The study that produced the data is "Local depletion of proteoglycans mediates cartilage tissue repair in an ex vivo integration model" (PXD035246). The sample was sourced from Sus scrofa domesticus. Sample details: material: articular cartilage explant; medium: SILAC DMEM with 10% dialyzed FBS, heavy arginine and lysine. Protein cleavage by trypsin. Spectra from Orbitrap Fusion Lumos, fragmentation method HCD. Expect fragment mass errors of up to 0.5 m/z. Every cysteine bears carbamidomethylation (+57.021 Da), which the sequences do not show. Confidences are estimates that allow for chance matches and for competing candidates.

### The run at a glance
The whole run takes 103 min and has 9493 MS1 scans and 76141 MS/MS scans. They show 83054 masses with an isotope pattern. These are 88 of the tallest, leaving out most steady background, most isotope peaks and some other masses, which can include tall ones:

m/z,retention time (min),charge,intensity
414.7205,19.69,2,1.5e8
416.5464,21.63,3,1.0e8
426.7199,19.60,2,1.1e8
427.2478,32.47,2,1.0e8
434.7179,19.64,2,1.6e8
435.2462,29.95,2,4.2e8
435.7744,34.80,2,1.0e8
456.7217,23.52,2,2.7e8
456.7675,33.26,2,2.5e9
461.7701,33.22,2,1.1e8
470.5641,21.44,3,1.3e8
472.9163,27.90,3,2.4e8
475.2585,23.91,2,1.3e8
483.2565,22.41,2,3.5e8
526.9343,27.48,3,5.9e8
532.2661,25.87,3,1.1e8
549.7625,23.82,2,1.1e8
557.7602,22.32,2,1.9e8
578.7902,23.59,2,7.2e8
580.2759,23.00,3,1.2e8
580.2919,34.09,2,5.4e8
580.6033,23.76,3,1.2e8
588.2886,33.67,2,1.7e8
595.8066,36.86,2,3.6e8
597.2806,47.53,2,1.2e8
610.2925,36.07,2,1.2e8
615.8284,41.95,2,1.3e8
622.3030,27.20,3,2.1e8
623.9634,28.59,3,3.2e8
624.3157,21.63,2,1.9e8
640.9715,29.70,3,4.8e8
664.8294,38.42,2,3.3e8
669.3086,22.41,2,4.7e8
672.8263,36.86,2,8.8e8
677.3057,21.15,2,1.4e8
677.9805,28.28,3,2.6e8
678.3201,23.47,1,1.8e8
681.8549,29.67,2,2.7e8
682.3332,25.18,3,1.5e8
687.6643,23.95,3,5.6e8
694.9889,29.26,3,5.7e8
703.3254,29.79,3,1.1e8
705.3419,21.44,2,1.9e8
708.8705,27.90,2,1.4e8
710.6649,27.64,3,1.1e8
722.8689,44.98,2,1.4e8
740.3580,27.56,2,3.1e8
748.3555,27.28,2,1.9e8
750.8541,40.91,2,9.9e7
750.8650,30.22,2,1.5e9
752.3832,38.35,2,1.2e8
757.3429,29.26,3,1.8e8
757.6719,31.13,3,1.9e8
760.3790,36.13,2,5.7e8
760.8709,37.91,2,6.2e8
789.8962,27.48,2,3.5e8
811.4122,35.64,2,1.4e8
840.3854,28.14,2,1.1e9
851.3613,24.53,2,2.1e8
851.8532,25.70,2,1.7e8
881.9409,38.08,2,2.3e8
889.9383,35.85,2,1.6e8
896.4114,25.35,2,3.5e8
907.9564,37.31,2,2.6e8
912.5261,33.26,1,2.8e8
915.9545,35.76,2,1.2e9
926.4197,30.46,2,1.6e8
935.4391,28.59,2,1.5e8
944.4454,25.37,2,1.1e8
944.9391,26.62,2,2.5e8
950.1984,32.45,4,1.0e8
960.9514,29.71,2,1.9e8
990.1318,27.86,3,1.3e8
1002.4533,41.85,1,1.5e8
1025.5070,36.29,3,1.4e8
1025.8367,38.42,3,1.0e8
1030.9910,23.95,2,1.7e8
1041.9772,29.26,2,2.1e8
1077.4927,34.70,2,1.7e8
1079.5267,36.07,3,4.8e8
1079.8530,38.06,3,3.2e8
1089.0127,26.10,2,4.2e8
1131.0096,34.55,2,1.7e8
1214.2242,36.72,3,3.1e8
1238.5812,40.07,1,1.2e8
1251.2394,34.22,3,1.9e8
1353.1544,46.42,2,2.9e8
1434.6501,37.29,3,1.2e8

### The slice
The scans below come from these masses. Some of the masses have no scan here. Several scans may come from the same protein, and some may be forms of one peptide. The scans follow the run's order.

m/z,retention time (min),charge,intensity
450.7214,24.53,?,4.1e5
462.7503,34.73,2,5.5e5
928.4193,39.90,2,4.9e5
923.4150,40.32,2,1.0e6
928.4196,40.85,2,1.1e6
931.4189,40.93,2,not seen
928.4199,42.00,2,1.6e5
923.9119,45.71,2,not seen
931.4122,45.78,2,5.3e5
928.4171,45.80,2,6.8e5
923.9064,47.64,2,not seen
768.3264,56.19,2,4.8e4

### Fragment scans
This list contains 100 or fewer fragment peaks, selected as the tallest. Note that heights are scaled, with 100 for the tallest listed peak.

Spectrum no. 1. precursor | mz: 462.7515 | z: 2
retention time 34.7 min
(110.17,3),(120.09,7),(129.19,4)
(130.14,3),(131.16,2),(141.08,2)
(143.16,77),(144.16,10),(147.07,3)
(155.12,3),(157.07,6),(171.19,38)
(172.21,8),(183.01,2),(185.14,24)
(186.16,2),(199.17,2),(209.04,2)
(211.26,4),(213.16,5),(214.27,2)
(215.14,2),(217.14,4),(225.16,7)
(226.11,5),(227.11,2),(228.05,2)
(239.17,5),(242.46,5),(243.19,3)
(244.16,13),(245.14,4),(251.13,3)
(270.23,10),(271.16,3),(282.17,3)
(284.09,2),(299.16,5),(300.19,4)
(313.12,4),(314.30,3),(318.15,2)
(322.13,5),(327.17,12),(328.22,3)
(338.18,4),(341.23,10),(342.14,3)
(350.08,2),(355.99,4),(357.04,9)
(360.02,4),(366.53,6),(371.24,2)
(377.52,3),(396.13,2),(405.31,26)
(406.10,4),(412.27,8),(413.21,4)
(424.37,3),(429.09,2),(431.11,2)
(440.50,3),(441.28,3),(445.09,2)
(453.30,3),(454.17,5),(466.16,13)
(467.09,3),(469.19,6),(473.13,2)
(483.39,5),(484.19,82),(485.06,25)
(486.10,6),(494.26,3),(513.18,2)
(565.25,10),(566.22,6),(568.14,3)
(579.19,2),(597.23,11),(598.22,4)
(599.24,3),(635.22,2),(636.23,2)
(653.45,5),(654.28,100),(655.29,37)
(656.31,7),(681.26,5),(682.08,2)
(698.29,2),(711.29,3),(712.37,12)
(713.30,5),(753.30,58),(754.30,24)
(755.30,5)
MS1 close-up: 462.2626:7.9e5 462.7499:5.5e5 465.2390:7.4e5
Candidate peptides:
* DPFAHLPK (confidence 85%)
What each peak is:
- y1, 147.07
- y2, 244.16
- y3, 357.04
- y4, 494.26
- y5, 565.25
- y6, 712.37
- y7 2+, 405.31
- b2, 213.16
- b3, 360.02
- b5, 568.14
- b6, 681.26
- b6 2+, 341.23
- a2, 185.14
- immonium F, 120.09
- b6 M+1, 682.08
- y6 M+1, 713.30

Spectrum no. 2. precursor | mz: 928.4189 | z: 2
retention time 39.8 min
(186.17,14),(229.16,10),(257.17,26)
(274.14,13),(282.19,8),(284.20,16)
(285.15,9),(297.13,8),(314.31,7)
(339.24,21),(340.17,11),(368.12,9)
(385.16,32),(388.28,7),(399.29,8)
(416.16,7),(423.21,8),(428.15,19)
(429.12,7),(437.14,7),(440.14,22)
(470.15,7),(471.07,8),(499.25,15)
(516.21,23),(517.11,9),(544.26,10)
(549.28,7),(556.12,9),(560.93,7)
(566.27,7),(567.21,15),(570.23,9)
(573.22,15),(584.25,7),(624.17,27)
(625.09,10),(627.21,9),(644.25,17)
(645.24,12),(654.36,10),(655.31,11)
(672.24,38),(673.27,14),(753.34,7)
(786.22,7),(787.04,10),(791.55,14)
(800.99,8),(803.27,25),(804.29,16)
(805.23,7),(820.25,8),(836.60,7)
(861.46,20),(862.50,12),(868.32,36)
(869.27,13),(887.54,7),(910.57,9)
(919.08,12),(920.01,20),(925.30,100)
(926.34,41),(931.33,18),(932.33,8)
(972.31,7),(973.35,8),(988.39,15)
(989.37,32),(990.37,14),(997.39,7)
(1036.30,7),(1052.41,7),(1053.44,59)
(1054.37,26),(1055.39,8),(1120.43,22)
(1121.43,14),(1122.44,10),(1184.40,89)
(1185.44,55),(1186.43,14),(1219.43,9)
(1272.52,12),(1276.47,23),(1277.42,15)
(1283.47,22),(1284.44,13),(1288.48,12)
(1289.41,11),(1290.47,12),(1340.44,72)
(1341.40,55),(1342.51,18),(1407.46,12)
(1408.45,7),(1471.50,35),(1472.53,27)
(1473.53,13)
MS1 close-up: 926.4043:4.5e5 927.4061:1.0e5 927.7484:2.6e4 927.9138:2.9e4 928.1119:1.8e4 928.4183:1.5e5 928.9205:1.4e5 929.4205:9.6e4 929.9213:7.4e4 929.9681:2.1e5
Candidate peptides:
* AGGAQMGVMQGPM[Oxidation]GPMGPR[Label:13C(6)15N(4)] (confidence 70%)
* AGGAQMGVMQGP[Oxidation]MGPMGPR[Label:13C(6)15N(4)] (confidence 30%)
Source protein: Collagen type II alpha 1 chain (COL2A1, A0A8D0WGK8)
What each peak is, taking the likeliest candidate:
- y2, 282.19
- y3, 339.24
- y4, 470.15
- y5, 567.21
- y6, 624.17
- y8, 868.32
- y9, 925.30
- y10, 1053.44
- y11, 1184.40
- y12, 1283.47
- y13, 1340.44
- y14, 1471.50
- b3, 186.17
- b4, 257.17
- b5, 385.16
- b6, 516.21
- b7, 573.22
- b8, 672.24
- b9, 803.27
- b10, 931.33
- b11, 988.39
- y5-H2O, 549.28
- y7-H2O, 753.34
- y10-NH3, 1036.30
- b5-NH3, 368.12
- b6-NH3, 499.25
- b7-NH3, 556.12
- b8-H2O, 654.36
- b8-NH3, 655.31
- b9-NH3, 786.22
- b14-NH3, 1272.52
- a4, 229.16
- a8, 644.25
- b6 M+1, 517.11
- y6 M+1, 625.09
- b8 M+1, 673.27
- b9 M+1, 804.29
- y8 M+1, 869.27
- y9 M+1, 926.34
- b10 M+1, 932.33
- y10 M+1, 1054.37
- y11 M+1, 1185.44
- y12 M+1, 1284.44
- y13 M+1, 1341.40
- y14 M+1, 1472.53

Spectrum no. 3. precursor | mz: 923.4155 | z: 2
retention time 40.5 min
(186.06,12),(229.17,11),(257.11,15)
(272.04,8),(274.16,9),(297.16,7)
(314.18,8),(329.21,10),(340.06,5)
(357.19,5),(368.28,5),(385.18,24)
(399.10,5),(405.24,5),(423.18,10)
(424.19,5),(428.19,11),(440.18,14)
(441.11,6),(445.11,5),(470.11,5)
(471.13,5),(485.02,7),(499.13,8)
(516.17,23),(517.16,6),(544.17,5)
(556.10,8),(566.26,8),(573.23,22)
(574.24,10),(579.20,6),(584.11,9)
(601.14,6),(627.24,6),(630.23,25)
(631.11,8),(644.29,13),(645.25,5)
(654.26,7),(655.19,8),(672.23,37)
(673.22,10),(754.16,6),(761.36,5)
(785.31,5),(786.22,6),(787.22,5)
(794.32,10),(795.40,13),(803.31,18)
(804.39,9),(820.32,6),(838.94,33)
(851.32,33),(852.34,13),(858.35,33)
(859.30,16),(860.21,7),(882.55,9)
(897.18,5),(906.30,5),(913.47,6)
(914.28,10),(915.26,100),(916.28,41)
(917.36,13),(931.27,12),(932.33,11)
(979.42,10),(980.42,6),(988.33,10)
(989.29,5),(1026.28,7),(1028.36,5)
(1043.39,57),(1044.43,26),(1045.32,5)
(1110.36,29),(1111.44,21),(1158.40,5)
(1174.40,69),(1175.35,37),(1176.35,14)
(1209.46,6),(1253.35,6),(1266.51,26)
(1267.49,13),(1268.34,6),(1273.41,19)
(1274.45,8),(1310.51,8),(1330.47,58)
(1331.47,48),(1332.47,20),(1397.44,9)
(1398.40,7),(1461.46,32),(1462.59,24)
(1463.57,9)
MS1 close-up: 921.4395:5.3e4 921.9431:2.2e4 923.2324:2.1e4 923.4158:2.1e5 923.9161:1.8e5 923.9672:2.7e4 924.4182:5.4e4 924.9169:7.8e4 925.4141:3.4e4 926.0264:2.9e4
Candidate peptides:
* AGGAQMGVMQGPMGPM[Oxidation]GPR (confidence 90%)
* AGGAQMGVMQGPM[Oxidation]GPMGPR (confidence 10%)
Source protein: Collagen type II alpha 1 chain (COL2A1, A0A8D0WGK8)
What each peak is, taking the likeliest candidate:
- y2, 272.04
- y3, 329.21
- y6, 630.23
- y7, 761.36
- y8, 858.35
- y9, 915.26
- y10, 1043.39
- y11, 1174.40
- y13, 1330.47
- y14, 1461.46
- y15 2+, 795.40
- b3, 186.06
- b4, 257.11
- b5, 385.18
- b6, 516.17
- b8, 672.23
- b9, 803.31
- b10, 931.27
- b11, 988.33
- y10-NH3, 1026.28
- b6-NH3, 499.13
- b7-NH3, 556.10
- b8-H2O, 654.26
- b8-NH3, 655.19
- b9-H2O, 785.31
- b9-NH3, 786.22
- b10-H2O, 913.47
- a5, 357.19
- a8, 644.29
- y5 or b7, 573.23
- b14 or y12, 1273.41
- b6 M+1, 517.16
- y6 M+1, 631.11
- b8 M+1, 673.22
- b9 M+1, 804.39
- y8 M+1, 859.30
- y9 M+1, 916.28
- b11 M+1, 989.29
- y10 M+1, 1044.43
- y11 M+1, 1175.35
- y13 M+1, 1331.47
- y14 M+1, 1462.59

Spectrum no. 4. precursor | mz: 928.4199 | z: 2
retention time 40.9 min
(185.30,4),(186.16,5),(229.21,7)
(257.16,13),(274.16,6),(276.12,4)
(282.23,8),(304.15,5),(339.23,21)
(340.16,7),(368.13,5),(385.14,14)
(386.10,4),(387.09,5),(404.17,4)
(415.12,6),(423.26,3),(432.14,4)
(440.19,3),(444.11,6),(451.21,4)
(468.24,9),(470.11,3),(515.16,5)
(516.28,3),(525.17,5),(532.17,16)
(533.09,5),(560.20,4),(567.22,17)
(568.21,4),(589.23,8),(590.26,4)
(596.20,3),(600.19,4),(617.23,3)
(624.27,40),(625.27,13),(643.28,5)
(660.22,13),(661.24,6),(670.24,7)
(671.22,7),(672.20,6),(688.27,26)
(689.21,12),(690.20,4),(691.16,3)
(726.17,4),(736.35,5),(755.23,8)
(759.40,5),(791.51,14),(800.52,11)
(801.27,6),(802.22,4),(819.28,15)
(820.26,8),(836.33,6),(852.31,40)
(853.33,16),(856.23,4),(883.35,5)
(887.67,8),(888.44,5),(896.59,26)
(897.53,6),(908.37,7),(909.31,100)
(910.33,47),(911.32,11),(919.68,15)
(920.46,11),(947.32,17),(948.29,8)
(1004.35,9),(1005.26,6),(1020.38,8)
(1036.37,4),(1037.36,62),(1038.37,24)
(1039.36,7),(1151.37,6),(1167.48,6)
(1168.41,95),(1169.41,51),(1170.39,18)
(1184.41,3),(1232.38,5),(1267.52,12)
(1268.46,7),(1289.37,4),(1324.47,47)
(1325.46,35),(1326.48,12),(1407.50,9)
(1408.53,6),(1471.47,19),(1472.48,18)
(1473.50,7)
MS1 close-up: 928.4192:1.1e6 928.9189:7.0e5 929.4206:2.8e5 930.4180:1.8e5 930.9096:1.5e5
Against scan 3, this peptide measures about 10.01 Da heavier. Shared peaks include scan 3's b3, b4 and b5. Shifted by that mass, divided by the ion's charge: scan 3's y2 to 282.23, y3 to 339.23, y14 to 1471.47, y15 2+ to 800.52.
Candidate peptides:
* AGGAQM[Oxidation]GVMQGPMGPMGPR[Label:13C(6)15N(4)] (confidence 99%)
Source protein: Collagen type II alpha 1 chain (COL2A1, A0A8D0WGK8)
What each peak is:
- y2, 282.23
- y3, 339.23
- y4, 470.11
- y5, 567.22
- y6, 624.27
- y7, 755.23
- y8, 852.31
- y9, 909.31
- y10, 1037.36
- y11, 1168.41
- y12, 1267.52
- y13, 1324.47
- y14, 1471.47
- y14 2+, 736.35
- y15 2+, 800.52
- b3, 186.16
- b4, 257.16
- b5, 385.14
- b6, 532.17
- b7, 589.23
- b8, 688.27
- b9, 819.28
- b10, 947.32
- b11, 1004.35
- b13, 1232.38
- b14, 1289.37
- y10-NH3, 1020.38
- y11-NH3, 1151.37
- b5-NH3, 368.13
- b6-NH3, 515.16
- b8-H2O, 670.24
- b9-H2O, 801.27
- a8, 660.22
- precursor-H2O 2+, 919.68
- b5 M+1, 386.10
- b6 M+1, 533.09
- y5 M+1, 568.21
- b7 M+1, 590.26
- y6 M+1, 625.27
- b8 M+1, 689.21
- b9 M+1, 820.26
- y8 M+1, 853.33
- y9 M+1, 910.33
- b10 M+1, 948.29
- b11 M+1, 1005.26
- y10 M+1, 1038.37
- y11 M+1, 1169.41
- y12 M+1, 1268.46
- y13 M+1, 1325.46
- y14 M+1, 1472.48

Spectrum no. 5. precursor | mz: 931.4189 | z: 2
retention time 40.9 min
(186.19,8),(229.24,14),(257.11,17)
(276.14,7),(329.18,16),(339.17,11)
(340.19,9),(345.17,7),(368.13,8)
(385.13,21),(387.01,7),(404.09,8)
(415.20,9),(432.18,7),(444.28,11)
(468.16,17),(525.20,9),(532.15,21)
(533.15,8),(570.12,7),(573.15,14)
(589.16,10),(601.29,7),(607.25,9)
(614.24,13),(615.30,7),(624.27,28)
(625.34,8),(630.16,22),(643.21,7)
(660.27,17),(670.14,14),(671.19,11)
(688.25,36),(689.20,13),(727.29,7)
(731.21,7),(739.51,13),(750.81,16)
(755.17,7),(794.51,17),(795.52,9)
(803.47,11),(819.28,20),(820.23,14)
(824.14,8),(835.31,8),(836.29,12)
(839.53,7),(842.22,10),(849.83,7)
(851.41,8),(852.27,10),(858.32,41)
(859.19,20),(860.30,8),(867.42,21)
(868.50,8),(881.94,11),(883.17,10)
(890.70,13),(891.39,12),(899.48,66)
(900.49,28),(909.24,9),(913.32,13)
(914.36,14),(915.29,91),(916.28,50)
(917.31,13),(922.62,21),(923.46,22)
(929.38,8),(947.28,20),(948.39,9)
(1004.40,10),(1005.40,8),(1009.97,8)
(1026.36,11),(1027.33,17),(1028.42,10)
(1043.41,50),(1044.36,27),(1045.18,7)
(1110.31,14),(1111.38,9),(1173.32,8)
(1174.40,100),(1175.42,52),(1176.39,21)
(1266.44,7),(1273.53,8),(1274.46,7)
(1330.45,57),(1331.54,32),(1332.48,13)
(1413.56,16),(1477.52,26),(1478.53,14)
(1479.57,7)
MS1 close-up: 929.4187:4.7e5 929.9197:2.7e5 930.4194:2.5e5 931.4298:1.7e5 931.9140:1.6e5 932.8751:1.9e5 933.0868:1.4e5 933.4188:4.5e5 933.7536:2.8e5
Relative to scan 3, this peptide measures about 16.01 Da heavier. Recurring here: that scan's b5, y3, y6, y8, y9, y10, y11 and y13. Shifted by that mass: scan 3's b6 to 532.15, b8 to 688.25, b9 to 819.28, b10 to 947.28, b11 to 1004.40.
Candidate peptides:
* AGGAQM[Oxidation]GVMQGPMGPM[Oxidation]GPR (confidence 75%)
* AGGAQM[Oxidation]GVMQGPM[Oxidation]GPMGPR (confidence 10%)
Source protein: Collagen type II alpha 1 chain (COL2A1, A0A8D0WGK8)
What each peak is, taking the likeliest candidate:
- y3, 329.18
- y5, 573.15
- y6, 630.16
- y8, 858.32
- y9, 915.29
- y10, 1043.41
- y11, 1174.40
- y12, 1273.53
- y13, 1330.45
- y14, 1477.52
- y14 2+, 739.51
- y15 2+, 803.47
- y17 2+, 867.42
- b3, 186.19
- b4, 257.11
- b5, 385.13
- b6, 532.15
- b7, 589.16
- b8, 688.25
- b9, 819.28
- b10, 947.28
- b11, 1004.40
- y10-NH3, 1026.36
- b5-NH3, 368.13
- b8-H2O, 670.14
- b10-H2O, 929.38
- a8, 660.27
- b6 M+1, 533.15
- b8 M+1, 689.20
- y8 M+1, 859.19
- y9 M+1, 916.28
- b10 M+1, 948.39
- b11 M+1, 1005.40
- y10 M+1, 1044.36
- y11 M+1, 1175.42
- y12 M+1, 1274.46
- y13 M+1, 1331.54
- y14 M+1, 1478.53

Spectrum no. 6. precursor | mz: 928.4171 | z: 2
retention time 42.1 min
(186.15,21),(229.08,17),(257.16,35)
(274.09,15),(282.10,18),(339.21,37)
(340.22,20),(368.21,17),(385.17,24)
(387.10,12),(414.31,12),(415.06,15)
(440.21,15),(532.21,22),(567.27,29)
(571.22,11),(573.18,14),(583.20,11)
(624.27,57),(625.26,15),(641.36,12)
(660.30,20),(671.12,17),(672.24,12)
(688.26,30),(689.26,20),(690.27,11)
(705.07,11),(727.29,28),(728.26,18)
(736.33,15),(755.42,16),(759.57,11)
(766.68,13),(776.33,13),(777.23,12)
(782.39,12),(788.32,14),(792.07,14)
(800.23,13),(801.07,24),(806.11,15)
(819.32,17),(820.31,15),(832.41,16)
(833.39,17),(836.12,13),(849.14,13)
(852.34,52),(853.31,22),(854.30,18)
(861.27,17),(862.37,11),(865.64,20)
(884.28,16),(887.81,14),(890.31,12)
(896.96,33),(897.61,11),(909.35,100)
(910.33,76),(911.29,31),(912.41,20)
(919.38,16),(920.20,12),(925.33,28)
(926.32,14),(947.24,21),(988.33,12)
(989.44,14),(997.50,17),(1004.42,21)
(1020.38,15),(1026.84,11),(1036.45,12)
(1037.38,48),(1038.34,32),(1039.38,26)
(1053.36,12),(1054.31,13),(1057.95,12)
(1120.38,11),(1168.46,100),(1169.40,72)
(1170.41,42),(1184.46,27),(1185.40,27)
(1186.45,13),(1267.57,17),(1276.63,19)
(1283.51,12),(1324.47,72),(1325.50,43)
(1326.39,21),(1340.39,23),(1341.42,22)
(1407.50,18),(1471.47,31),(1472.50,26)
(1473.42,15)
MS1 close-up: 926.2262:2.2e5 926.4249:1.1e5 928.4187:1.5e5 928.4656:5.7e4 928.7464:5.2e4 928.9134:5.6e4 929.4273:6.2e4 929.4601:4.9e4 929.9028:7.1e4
The same precursor as scan 4. The peaks in common include that scan's y8, y9, y10, y11, y12, y13, y14 and y14 2+.
Candidate peptides:
* AGGAQM[Oxidation]GVMQGPMGPMGPR[Label:13C(6)15N(4)] (confidence 99%)
Source protein: Collagen type II alpha 1 chain (COL2A1, A0A8D0WGK8)
What each peak is:
- y2, 282.10
- y3, 339.21
- y5, 567.27
- y6, 624.27
- y7, 755.42
- y8, 852.34
- y9, 909.35
- y10, 1037.38
- y11, 1168.46
- y12, 1267.57
- y13, 1324.47
- y14, 1471.47
- y14 2+, 736.33
- b3, 186.15
- b4, 257.16
- b5, 385.17
- b6, 532.21
- b8, 688.26
- b9, 819.32
- b11, 1004.42
- y10-NH3, 1020.38
- b7-H2O, 571.22
- a4, 229.08
- a8, 660.30
- y6 M+1, 625.26
- y8 M+1, 853.31
- y10 M+1, 1038.34
- y11 M+1, 1169.40
- y13 M+1, 1325.50
- y14 M+1, 1472.50

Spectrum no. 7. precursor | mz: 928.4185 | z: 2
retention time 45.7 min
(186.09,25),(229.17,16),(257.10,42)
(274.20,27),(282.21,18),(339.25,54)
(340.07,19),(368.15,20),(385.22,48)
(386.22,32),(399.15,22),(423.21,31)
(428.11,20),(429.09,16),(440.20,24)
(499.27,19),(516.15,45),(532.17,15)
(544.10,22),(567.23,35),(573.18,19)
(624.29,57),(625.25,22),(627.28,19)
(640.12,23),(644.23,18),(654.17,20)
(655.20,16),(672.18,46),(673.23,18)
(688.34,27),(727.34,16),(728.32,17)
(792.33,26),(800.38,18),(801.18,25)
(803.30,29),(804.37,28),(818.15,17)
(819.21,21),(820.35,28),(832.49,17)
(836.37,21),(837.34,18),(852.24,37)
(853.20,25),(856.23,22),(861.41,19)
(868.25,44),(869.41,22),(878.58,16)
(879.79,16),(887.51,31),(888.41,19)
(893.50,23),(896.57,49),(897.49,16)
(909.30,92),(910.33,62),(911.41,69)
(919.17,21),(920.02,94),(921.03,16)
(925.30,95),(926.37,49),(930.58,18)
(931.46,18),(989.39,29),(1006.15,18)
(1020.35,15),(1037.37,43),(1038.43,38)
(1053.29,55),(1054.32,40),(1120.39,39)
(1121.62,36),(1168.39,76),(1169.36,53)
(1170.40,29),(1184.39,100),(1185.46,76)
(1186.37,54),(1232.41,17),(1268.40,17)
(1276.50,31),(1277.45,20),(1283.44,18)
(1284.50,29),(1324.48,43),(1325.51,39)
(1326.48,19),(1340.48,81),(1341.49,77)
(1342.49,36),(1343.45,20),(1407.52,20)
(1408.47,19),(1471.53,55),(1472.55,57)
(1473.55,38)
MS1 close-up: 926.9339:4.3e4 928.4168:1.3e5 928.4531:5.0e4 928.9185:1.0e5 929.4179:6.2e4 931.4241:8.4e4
Candidate peptides:
* AGGAQMGVMQGPM[Oxidation]GPMGPR[Label:13C(6)15N(4)] (confidence 35%)
* AGGAQMGVMQGP[Oxidation]MGPMGPR[Label:13C(6)15N(4)] (confidence 35%)
* AGGAQMGVM[Oxidation]QGPMGPMGPR[Label:13C(6)15N(4)] (confidence 25%)
Source protein: Collagen type II alpha 1 chain (COL2A1, A0A8D0WGK8)
What each peak is, taking the likeliest candidate:
- y2, 282.21
- y3, 339.25
- y5, 567.23
- y6, 624.29
- y8, 868.25
- y9, 925.30
- y10, 1053.29
- y11, 1184.39
- y12, 1283.44
- y13, 1340.48
- y14, 1471.53
- y15 2+, 800.38
- b3, 186.09
- b4, 257.10
- b6, 516.15
- b7, 573.18
- b8, 672.18
- b9, 803.30
- b13, 1232.41
- b8-H2O, 654.17
- a8, 644.23
- precursor-H2O 2+, 919.17
- y6 M+1, 625.25
- b8 M+1, 673.23
- y8 M+1, 869.41
- y9 M+1, 926.37
- y10 M+1, 1054.32
- y11 M+1, 1185.46
- y13 M+1, 1341.49
- y14 M+1, 1472.55

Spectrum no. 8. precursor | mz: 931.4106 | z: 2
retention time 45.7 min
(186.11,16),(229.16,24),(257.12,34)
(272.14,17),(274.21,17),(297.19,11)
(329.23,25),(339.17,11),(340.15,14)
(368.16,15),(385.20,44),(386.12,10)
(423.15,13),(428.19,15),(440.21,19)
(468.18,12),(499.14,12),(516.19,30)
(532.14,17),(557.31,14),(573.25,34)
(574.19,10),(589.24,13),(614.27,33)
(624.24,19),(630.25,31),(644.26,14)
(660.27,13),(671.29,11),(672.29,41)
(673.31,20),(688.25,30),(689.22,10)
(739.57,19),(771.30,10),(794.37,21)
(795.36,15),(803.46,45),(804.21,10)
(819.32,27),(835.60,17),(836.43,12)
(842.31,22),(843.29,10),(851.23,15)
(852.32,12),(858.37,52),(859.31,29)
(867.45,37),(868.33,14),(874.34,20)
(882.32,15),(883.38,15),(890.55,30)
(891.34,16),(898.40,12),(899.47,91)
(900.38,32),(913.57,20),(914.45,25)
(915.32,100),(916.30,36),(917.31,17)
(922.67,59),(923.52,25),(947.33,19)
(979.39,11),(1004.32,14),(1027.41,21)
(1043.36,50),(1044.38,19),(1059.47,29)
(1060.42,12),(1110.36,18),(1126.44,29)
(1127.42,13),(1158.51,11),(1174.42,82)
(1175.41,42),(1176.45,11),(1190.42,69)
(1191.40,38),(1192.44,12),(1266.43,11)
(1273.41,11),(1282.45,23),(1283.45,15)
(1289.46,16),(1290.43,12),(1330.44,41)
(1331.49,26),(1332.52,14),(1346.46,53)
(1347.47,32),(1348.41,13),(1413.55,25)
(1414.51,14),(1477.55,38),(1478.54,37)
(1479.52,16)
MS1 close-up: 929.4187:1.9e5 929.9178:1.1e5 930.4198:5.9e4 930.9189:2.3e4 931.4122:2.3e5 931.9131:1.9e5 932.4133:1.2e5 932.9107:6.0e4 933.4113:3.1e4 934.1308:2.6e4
Relative to scan 3, this peptide measures about 15.99 Da heavier. Recurring here: scan 3's b5, b6, b8, y2, y3, y8, y9 and y10. Moved by the same mass: that scan's b9 to 819.32, b10 to 947.33, b11 to 1004.32, y11 to 1190.42, y13 to 1346.46.
Candidate peptides:
* AGGAQMGVM[Oxidation]QGPM[Oxidation]GPMGPR (confidence 50%)
* AGGAQM[Oxidation]GVMQGPM[Oxidation]GPMGPR (confidence 25%)
* AGGAQM[Oxidation]GVMQGPMGPM[Oxidation]GPR (confidence 15%)
* AGGAQMGVM[Oxidation]QGPMGPM[Oxidation]GPR (confidence 5%)
Source protein: Collagen type II alpha 1 chain (COL2A1, A0A8D0WGK8)
What each peak is, taking the likeliest candidate:
- y2, 272.14
- y3, 329.23
- y5, 557.31
- y6, 614.27
- y8, 858.37
- y9, 915.32
- y10, 1043.36
- y11, 1190.42
- y12, 1289.46
- y13, 1346.46
- y14, 1477.55
- y15 2+, 803.46
- y17 2+, 867.45
- b3, 186.11
- b4, 257.12
- b5, 385.20
- b6, 516.19
- b7, 573.25
- b8, 672.29
- b9, 819.32
- b10, 947.33
- b11, 1004.32
- y9-NH3, 898.40
- b5-NH3, 368.16
- b6-NH3, 499.14
- a4, 229.16
- a8, 644.26
- precursor-H2O 2+, 922.67
- b5 M+1, 386.12
- b7 M+1, 574.19
- b8 M+1, 673.31
- y8 M+1, 859.31
- y9 M+1, 916.30
- y10 M+1, 1044.38
- y11 M+1, 1191.40
- y12 M+1, 1290.43
- y13 M+1, 1347.47
- y14 M+1, 1478.54

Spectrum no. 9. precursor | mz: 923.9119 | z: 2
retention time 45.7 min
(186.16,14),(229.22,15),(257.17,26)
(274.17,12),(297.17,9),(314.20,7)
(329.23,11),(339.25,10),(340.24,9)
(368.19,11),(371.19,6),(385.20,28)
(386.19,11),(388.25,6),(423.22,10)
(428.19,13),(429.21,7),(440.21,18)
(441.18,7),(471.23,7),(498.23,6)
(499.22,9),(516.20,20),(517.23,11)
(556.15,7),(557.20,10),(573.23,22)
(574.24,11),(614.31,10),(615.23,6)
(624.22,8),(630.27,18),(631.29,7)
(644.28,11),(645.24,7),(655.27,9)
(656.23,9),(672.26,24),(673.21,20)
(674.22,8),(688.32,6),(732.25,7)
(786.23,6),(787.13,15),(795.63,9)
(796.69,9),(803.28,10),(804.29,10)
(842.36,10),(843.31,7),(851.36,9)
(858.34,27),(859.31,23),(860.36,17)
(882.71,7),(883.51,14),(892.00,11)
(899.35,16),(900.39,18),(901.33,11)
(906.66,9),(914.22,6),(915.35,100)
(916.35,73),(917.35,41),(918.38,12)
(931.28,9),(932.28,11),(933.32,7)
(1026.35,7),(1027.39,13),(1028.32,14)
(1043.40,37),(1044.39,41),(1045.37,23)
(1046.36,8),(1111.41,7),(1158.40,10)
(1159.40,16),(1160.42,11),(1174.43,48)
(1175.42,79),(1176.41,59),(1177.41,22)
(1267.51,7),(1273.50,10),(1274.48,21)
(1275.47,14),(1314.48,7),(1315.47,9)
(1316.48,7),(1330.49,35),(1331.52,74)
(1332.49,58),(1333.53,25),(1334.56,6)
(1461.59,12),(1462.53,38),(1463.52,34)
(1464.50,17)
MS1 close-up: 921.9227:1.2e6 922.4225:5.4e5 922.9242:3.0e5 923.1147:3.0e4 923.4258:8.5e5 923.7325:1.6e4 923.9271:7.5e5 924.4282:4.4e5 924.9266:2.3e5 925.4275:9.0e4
Candidate peptides: unassigned

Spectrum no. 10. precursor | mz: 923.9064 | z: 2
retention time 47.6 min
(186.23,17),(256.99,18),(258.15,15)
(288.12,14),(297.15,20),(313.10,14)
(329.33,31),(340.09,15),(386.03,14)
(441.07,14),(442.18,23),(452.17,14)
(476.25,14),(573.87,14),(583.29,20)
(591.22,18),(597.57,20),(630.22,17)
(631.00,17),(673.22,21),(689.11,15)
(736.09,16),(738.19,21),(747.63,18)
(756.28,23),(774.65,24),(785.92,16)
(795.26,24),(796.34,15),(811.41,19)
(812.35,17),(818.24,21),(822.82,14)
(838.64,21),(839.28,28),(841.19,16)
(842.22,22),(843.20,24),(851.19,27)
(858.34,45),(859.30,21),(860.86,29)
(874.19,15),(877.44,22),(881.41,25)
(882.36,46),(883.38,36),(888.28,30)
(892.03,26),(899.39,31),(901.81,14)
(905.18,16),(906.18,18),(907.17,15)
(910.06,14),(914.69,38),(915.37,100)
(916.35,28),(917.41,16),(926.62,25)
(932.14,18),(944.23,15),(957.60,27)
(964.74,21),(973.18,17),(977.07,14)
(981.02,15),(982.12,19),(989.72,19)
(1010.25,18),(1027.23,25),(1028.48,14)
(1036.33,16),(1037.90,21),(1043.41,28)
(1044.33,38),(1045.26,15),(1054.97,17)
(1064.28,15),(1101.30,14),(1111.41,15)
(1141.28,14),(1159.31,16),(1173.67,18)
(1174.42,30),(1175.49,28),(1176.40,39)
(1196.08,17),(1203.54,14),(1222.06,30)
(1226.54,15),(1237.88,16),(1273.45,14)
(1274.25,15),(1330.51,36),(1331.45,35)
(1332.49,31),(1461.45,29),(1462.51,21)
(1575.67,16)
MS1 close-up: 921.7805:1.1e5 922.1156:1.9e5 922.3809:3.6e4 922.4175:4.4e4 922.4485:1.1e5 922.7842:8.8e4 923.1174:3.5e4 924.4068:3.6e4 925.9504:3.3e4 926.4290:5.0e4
Candidate peptides:
* AGGAQ[Deamidated]MGVMQGPMGPM[Oxidation]GPR (confidence 40%)
* AGGAQ[Deamidated]MGVMQGPMGPMGP[Oxidation]R (confidence 35%)
* AGGAQ[Deamidated]MGVMQGPMGP[Oxidation]MGPR (confidence 10%)
Source protein: Collagen type II alpha 1 chain (COL2A1, A0A8D0WGK8)
What each peak is, taking the likeliest candidate:
- y3, 329.33
- y4, 476.25
- y6, 630.22
- y8, 858.34
- y9, 915.37
- y10, 1043.41
- y11, 1174.42
- y12, 1273.45
- y13, 1330.51
- y14, 1461.45
- b4, 256.99
- b5, 386.03
- b8, 673.22
- b17, 1575.67
- precursor-H2O 2+, 914.69
- y8 M+1, 859.30
- y9 M+1, 916.35
- y11 M+1, 1175.49
- y13 M+1, 1331.45
- y14 M+1, 1462.51

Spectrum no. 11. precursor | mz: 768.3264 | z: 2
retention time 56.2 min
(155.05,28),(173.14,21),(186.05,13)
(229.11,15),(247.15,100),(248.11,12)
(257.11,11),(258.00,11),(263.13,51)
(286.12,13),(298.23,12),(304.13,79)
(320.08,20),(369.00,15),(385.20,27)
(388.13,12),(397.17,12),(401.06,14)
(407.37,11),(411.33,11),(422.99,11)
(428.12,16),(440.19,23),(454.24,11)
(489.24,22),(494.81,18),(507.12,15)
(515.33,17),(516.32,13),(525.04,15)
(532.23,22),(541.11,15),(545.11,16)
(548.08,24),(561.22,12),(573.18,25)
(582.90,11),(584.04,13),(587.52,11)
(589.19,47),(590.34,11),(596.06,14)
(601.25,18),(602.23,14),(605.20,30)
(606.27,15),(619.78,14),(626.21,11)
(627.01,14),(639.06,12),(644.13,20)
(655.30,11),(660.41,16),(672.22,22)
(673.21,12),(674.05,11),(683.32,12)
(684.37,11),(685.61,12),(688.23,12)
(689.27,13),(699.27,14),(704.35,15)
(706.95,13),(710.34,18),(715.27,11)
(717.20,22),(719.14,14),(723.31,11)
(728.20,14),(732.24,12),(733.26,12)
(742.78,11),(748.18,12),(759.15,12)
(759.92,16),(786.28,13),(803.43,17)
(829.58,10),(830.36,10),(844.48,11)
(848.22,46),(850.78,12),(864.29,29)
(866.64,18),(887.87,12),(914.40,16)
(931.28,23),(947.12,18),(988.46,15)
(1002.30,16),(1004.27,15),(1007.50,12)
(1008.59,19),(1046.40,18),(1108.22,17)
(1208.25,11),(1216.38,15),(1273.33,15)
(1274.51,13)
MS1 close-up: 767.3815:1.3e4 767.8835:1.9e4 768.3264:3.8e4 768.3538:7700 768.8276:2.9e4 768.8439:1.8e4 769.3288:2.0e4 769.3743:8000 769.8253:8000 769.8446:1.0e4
Relative to scan 3, this peptide measures about 310.18 Da lighter. The peaks in common include scan 3's b3, b4, b5, b8, b10 and b11. Moved by the same mass: scan 3's y8 to 548.08 (y5 here), y9 to 605.20 (y6 here), y10 to 733.26 (y7 here), y11 to 864.29 (y8 here).
Candidate peptides:
* AGGAQMGVMQGP[Oxidation]MGPM (confidence 55%)
* AGGAQMGVMQGPM[Oxidation]GPM (confidence 45%)
Source protein: Collagen type II alpha 1 chain (COL2A1, A0A8D0WGK8)
What each peak is, taking the likeliest candidate:
- y2, 247.15
- y3, 304.13
- y5, 548.08
- y6, 605.20
- y7, 733.26
- y8, 864.29
- b3, 186.05
- b4, 257.11
- b5, 385.20
- b7, 573.18
- b8, 672.22
- b10, 931.28
- b11, 988.46
- y7-H2O, 715.27
- b9-NH3, 786.28
- a4 or y2-H2O, 229.11
- y6 M+1, 606.27
- b8 M+1, 673.21

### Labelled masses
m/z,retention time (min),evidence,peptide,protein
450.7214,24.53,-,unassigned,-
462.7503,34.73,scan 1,DPFAHLPK,-
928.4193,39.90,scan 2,AGGAQMGVMQGPM[Oxidation]GPMGPR[Label:13C(6)15N(4)] (site uncertain),COL2A1
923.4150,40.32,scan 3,AGGAQMGVMQGPMGPM[Oxidation]GPR (site uncertain),COL2A1
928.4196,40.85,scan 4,AGGAQM[Oxidation]GVMQGPMGPMGPR[Label:13C(6)15N(4)],COL2A1
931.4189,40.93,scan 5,AGGAQM[Oxidation]GVMQGPMGPM[Oxidation]GPR (site uncertain),COL2A1
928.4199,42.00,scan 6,AGGAQM[Oxidation]GVMQGPMGPMGPR[Label:13C(6)15N(4)],COL2A1
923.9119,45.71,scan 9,unassigned,-
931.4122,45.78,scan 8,AGGAQMGVM[Oxidation]QGPM[Oxidation]GPMGPR (site uncertain),COL2A1
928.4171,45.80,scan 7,AGGAQMGVMQGPM[Oxidation]GPMGPR[Label:13C(6)15N(4)] (site uncertain),COL2A1
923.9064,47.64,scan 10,AGGAQ[Deamidated]MGVMQGPMGPM[Oxidation]GPR (site uncertain),COL2A1
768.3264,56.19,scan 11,AGGAQMGVMQGP[Oxidation]MGPM (site uncertain),COL2A1

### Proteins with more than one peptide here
- Scans 2, 3, 4, 5, 6, 7, 8, 10 and 11: 2 peptides of Collagen type II alpha 1 chain (COL2A1, A0A8D0WGK8). These scans cover residues 191-209 of its 1487 residues.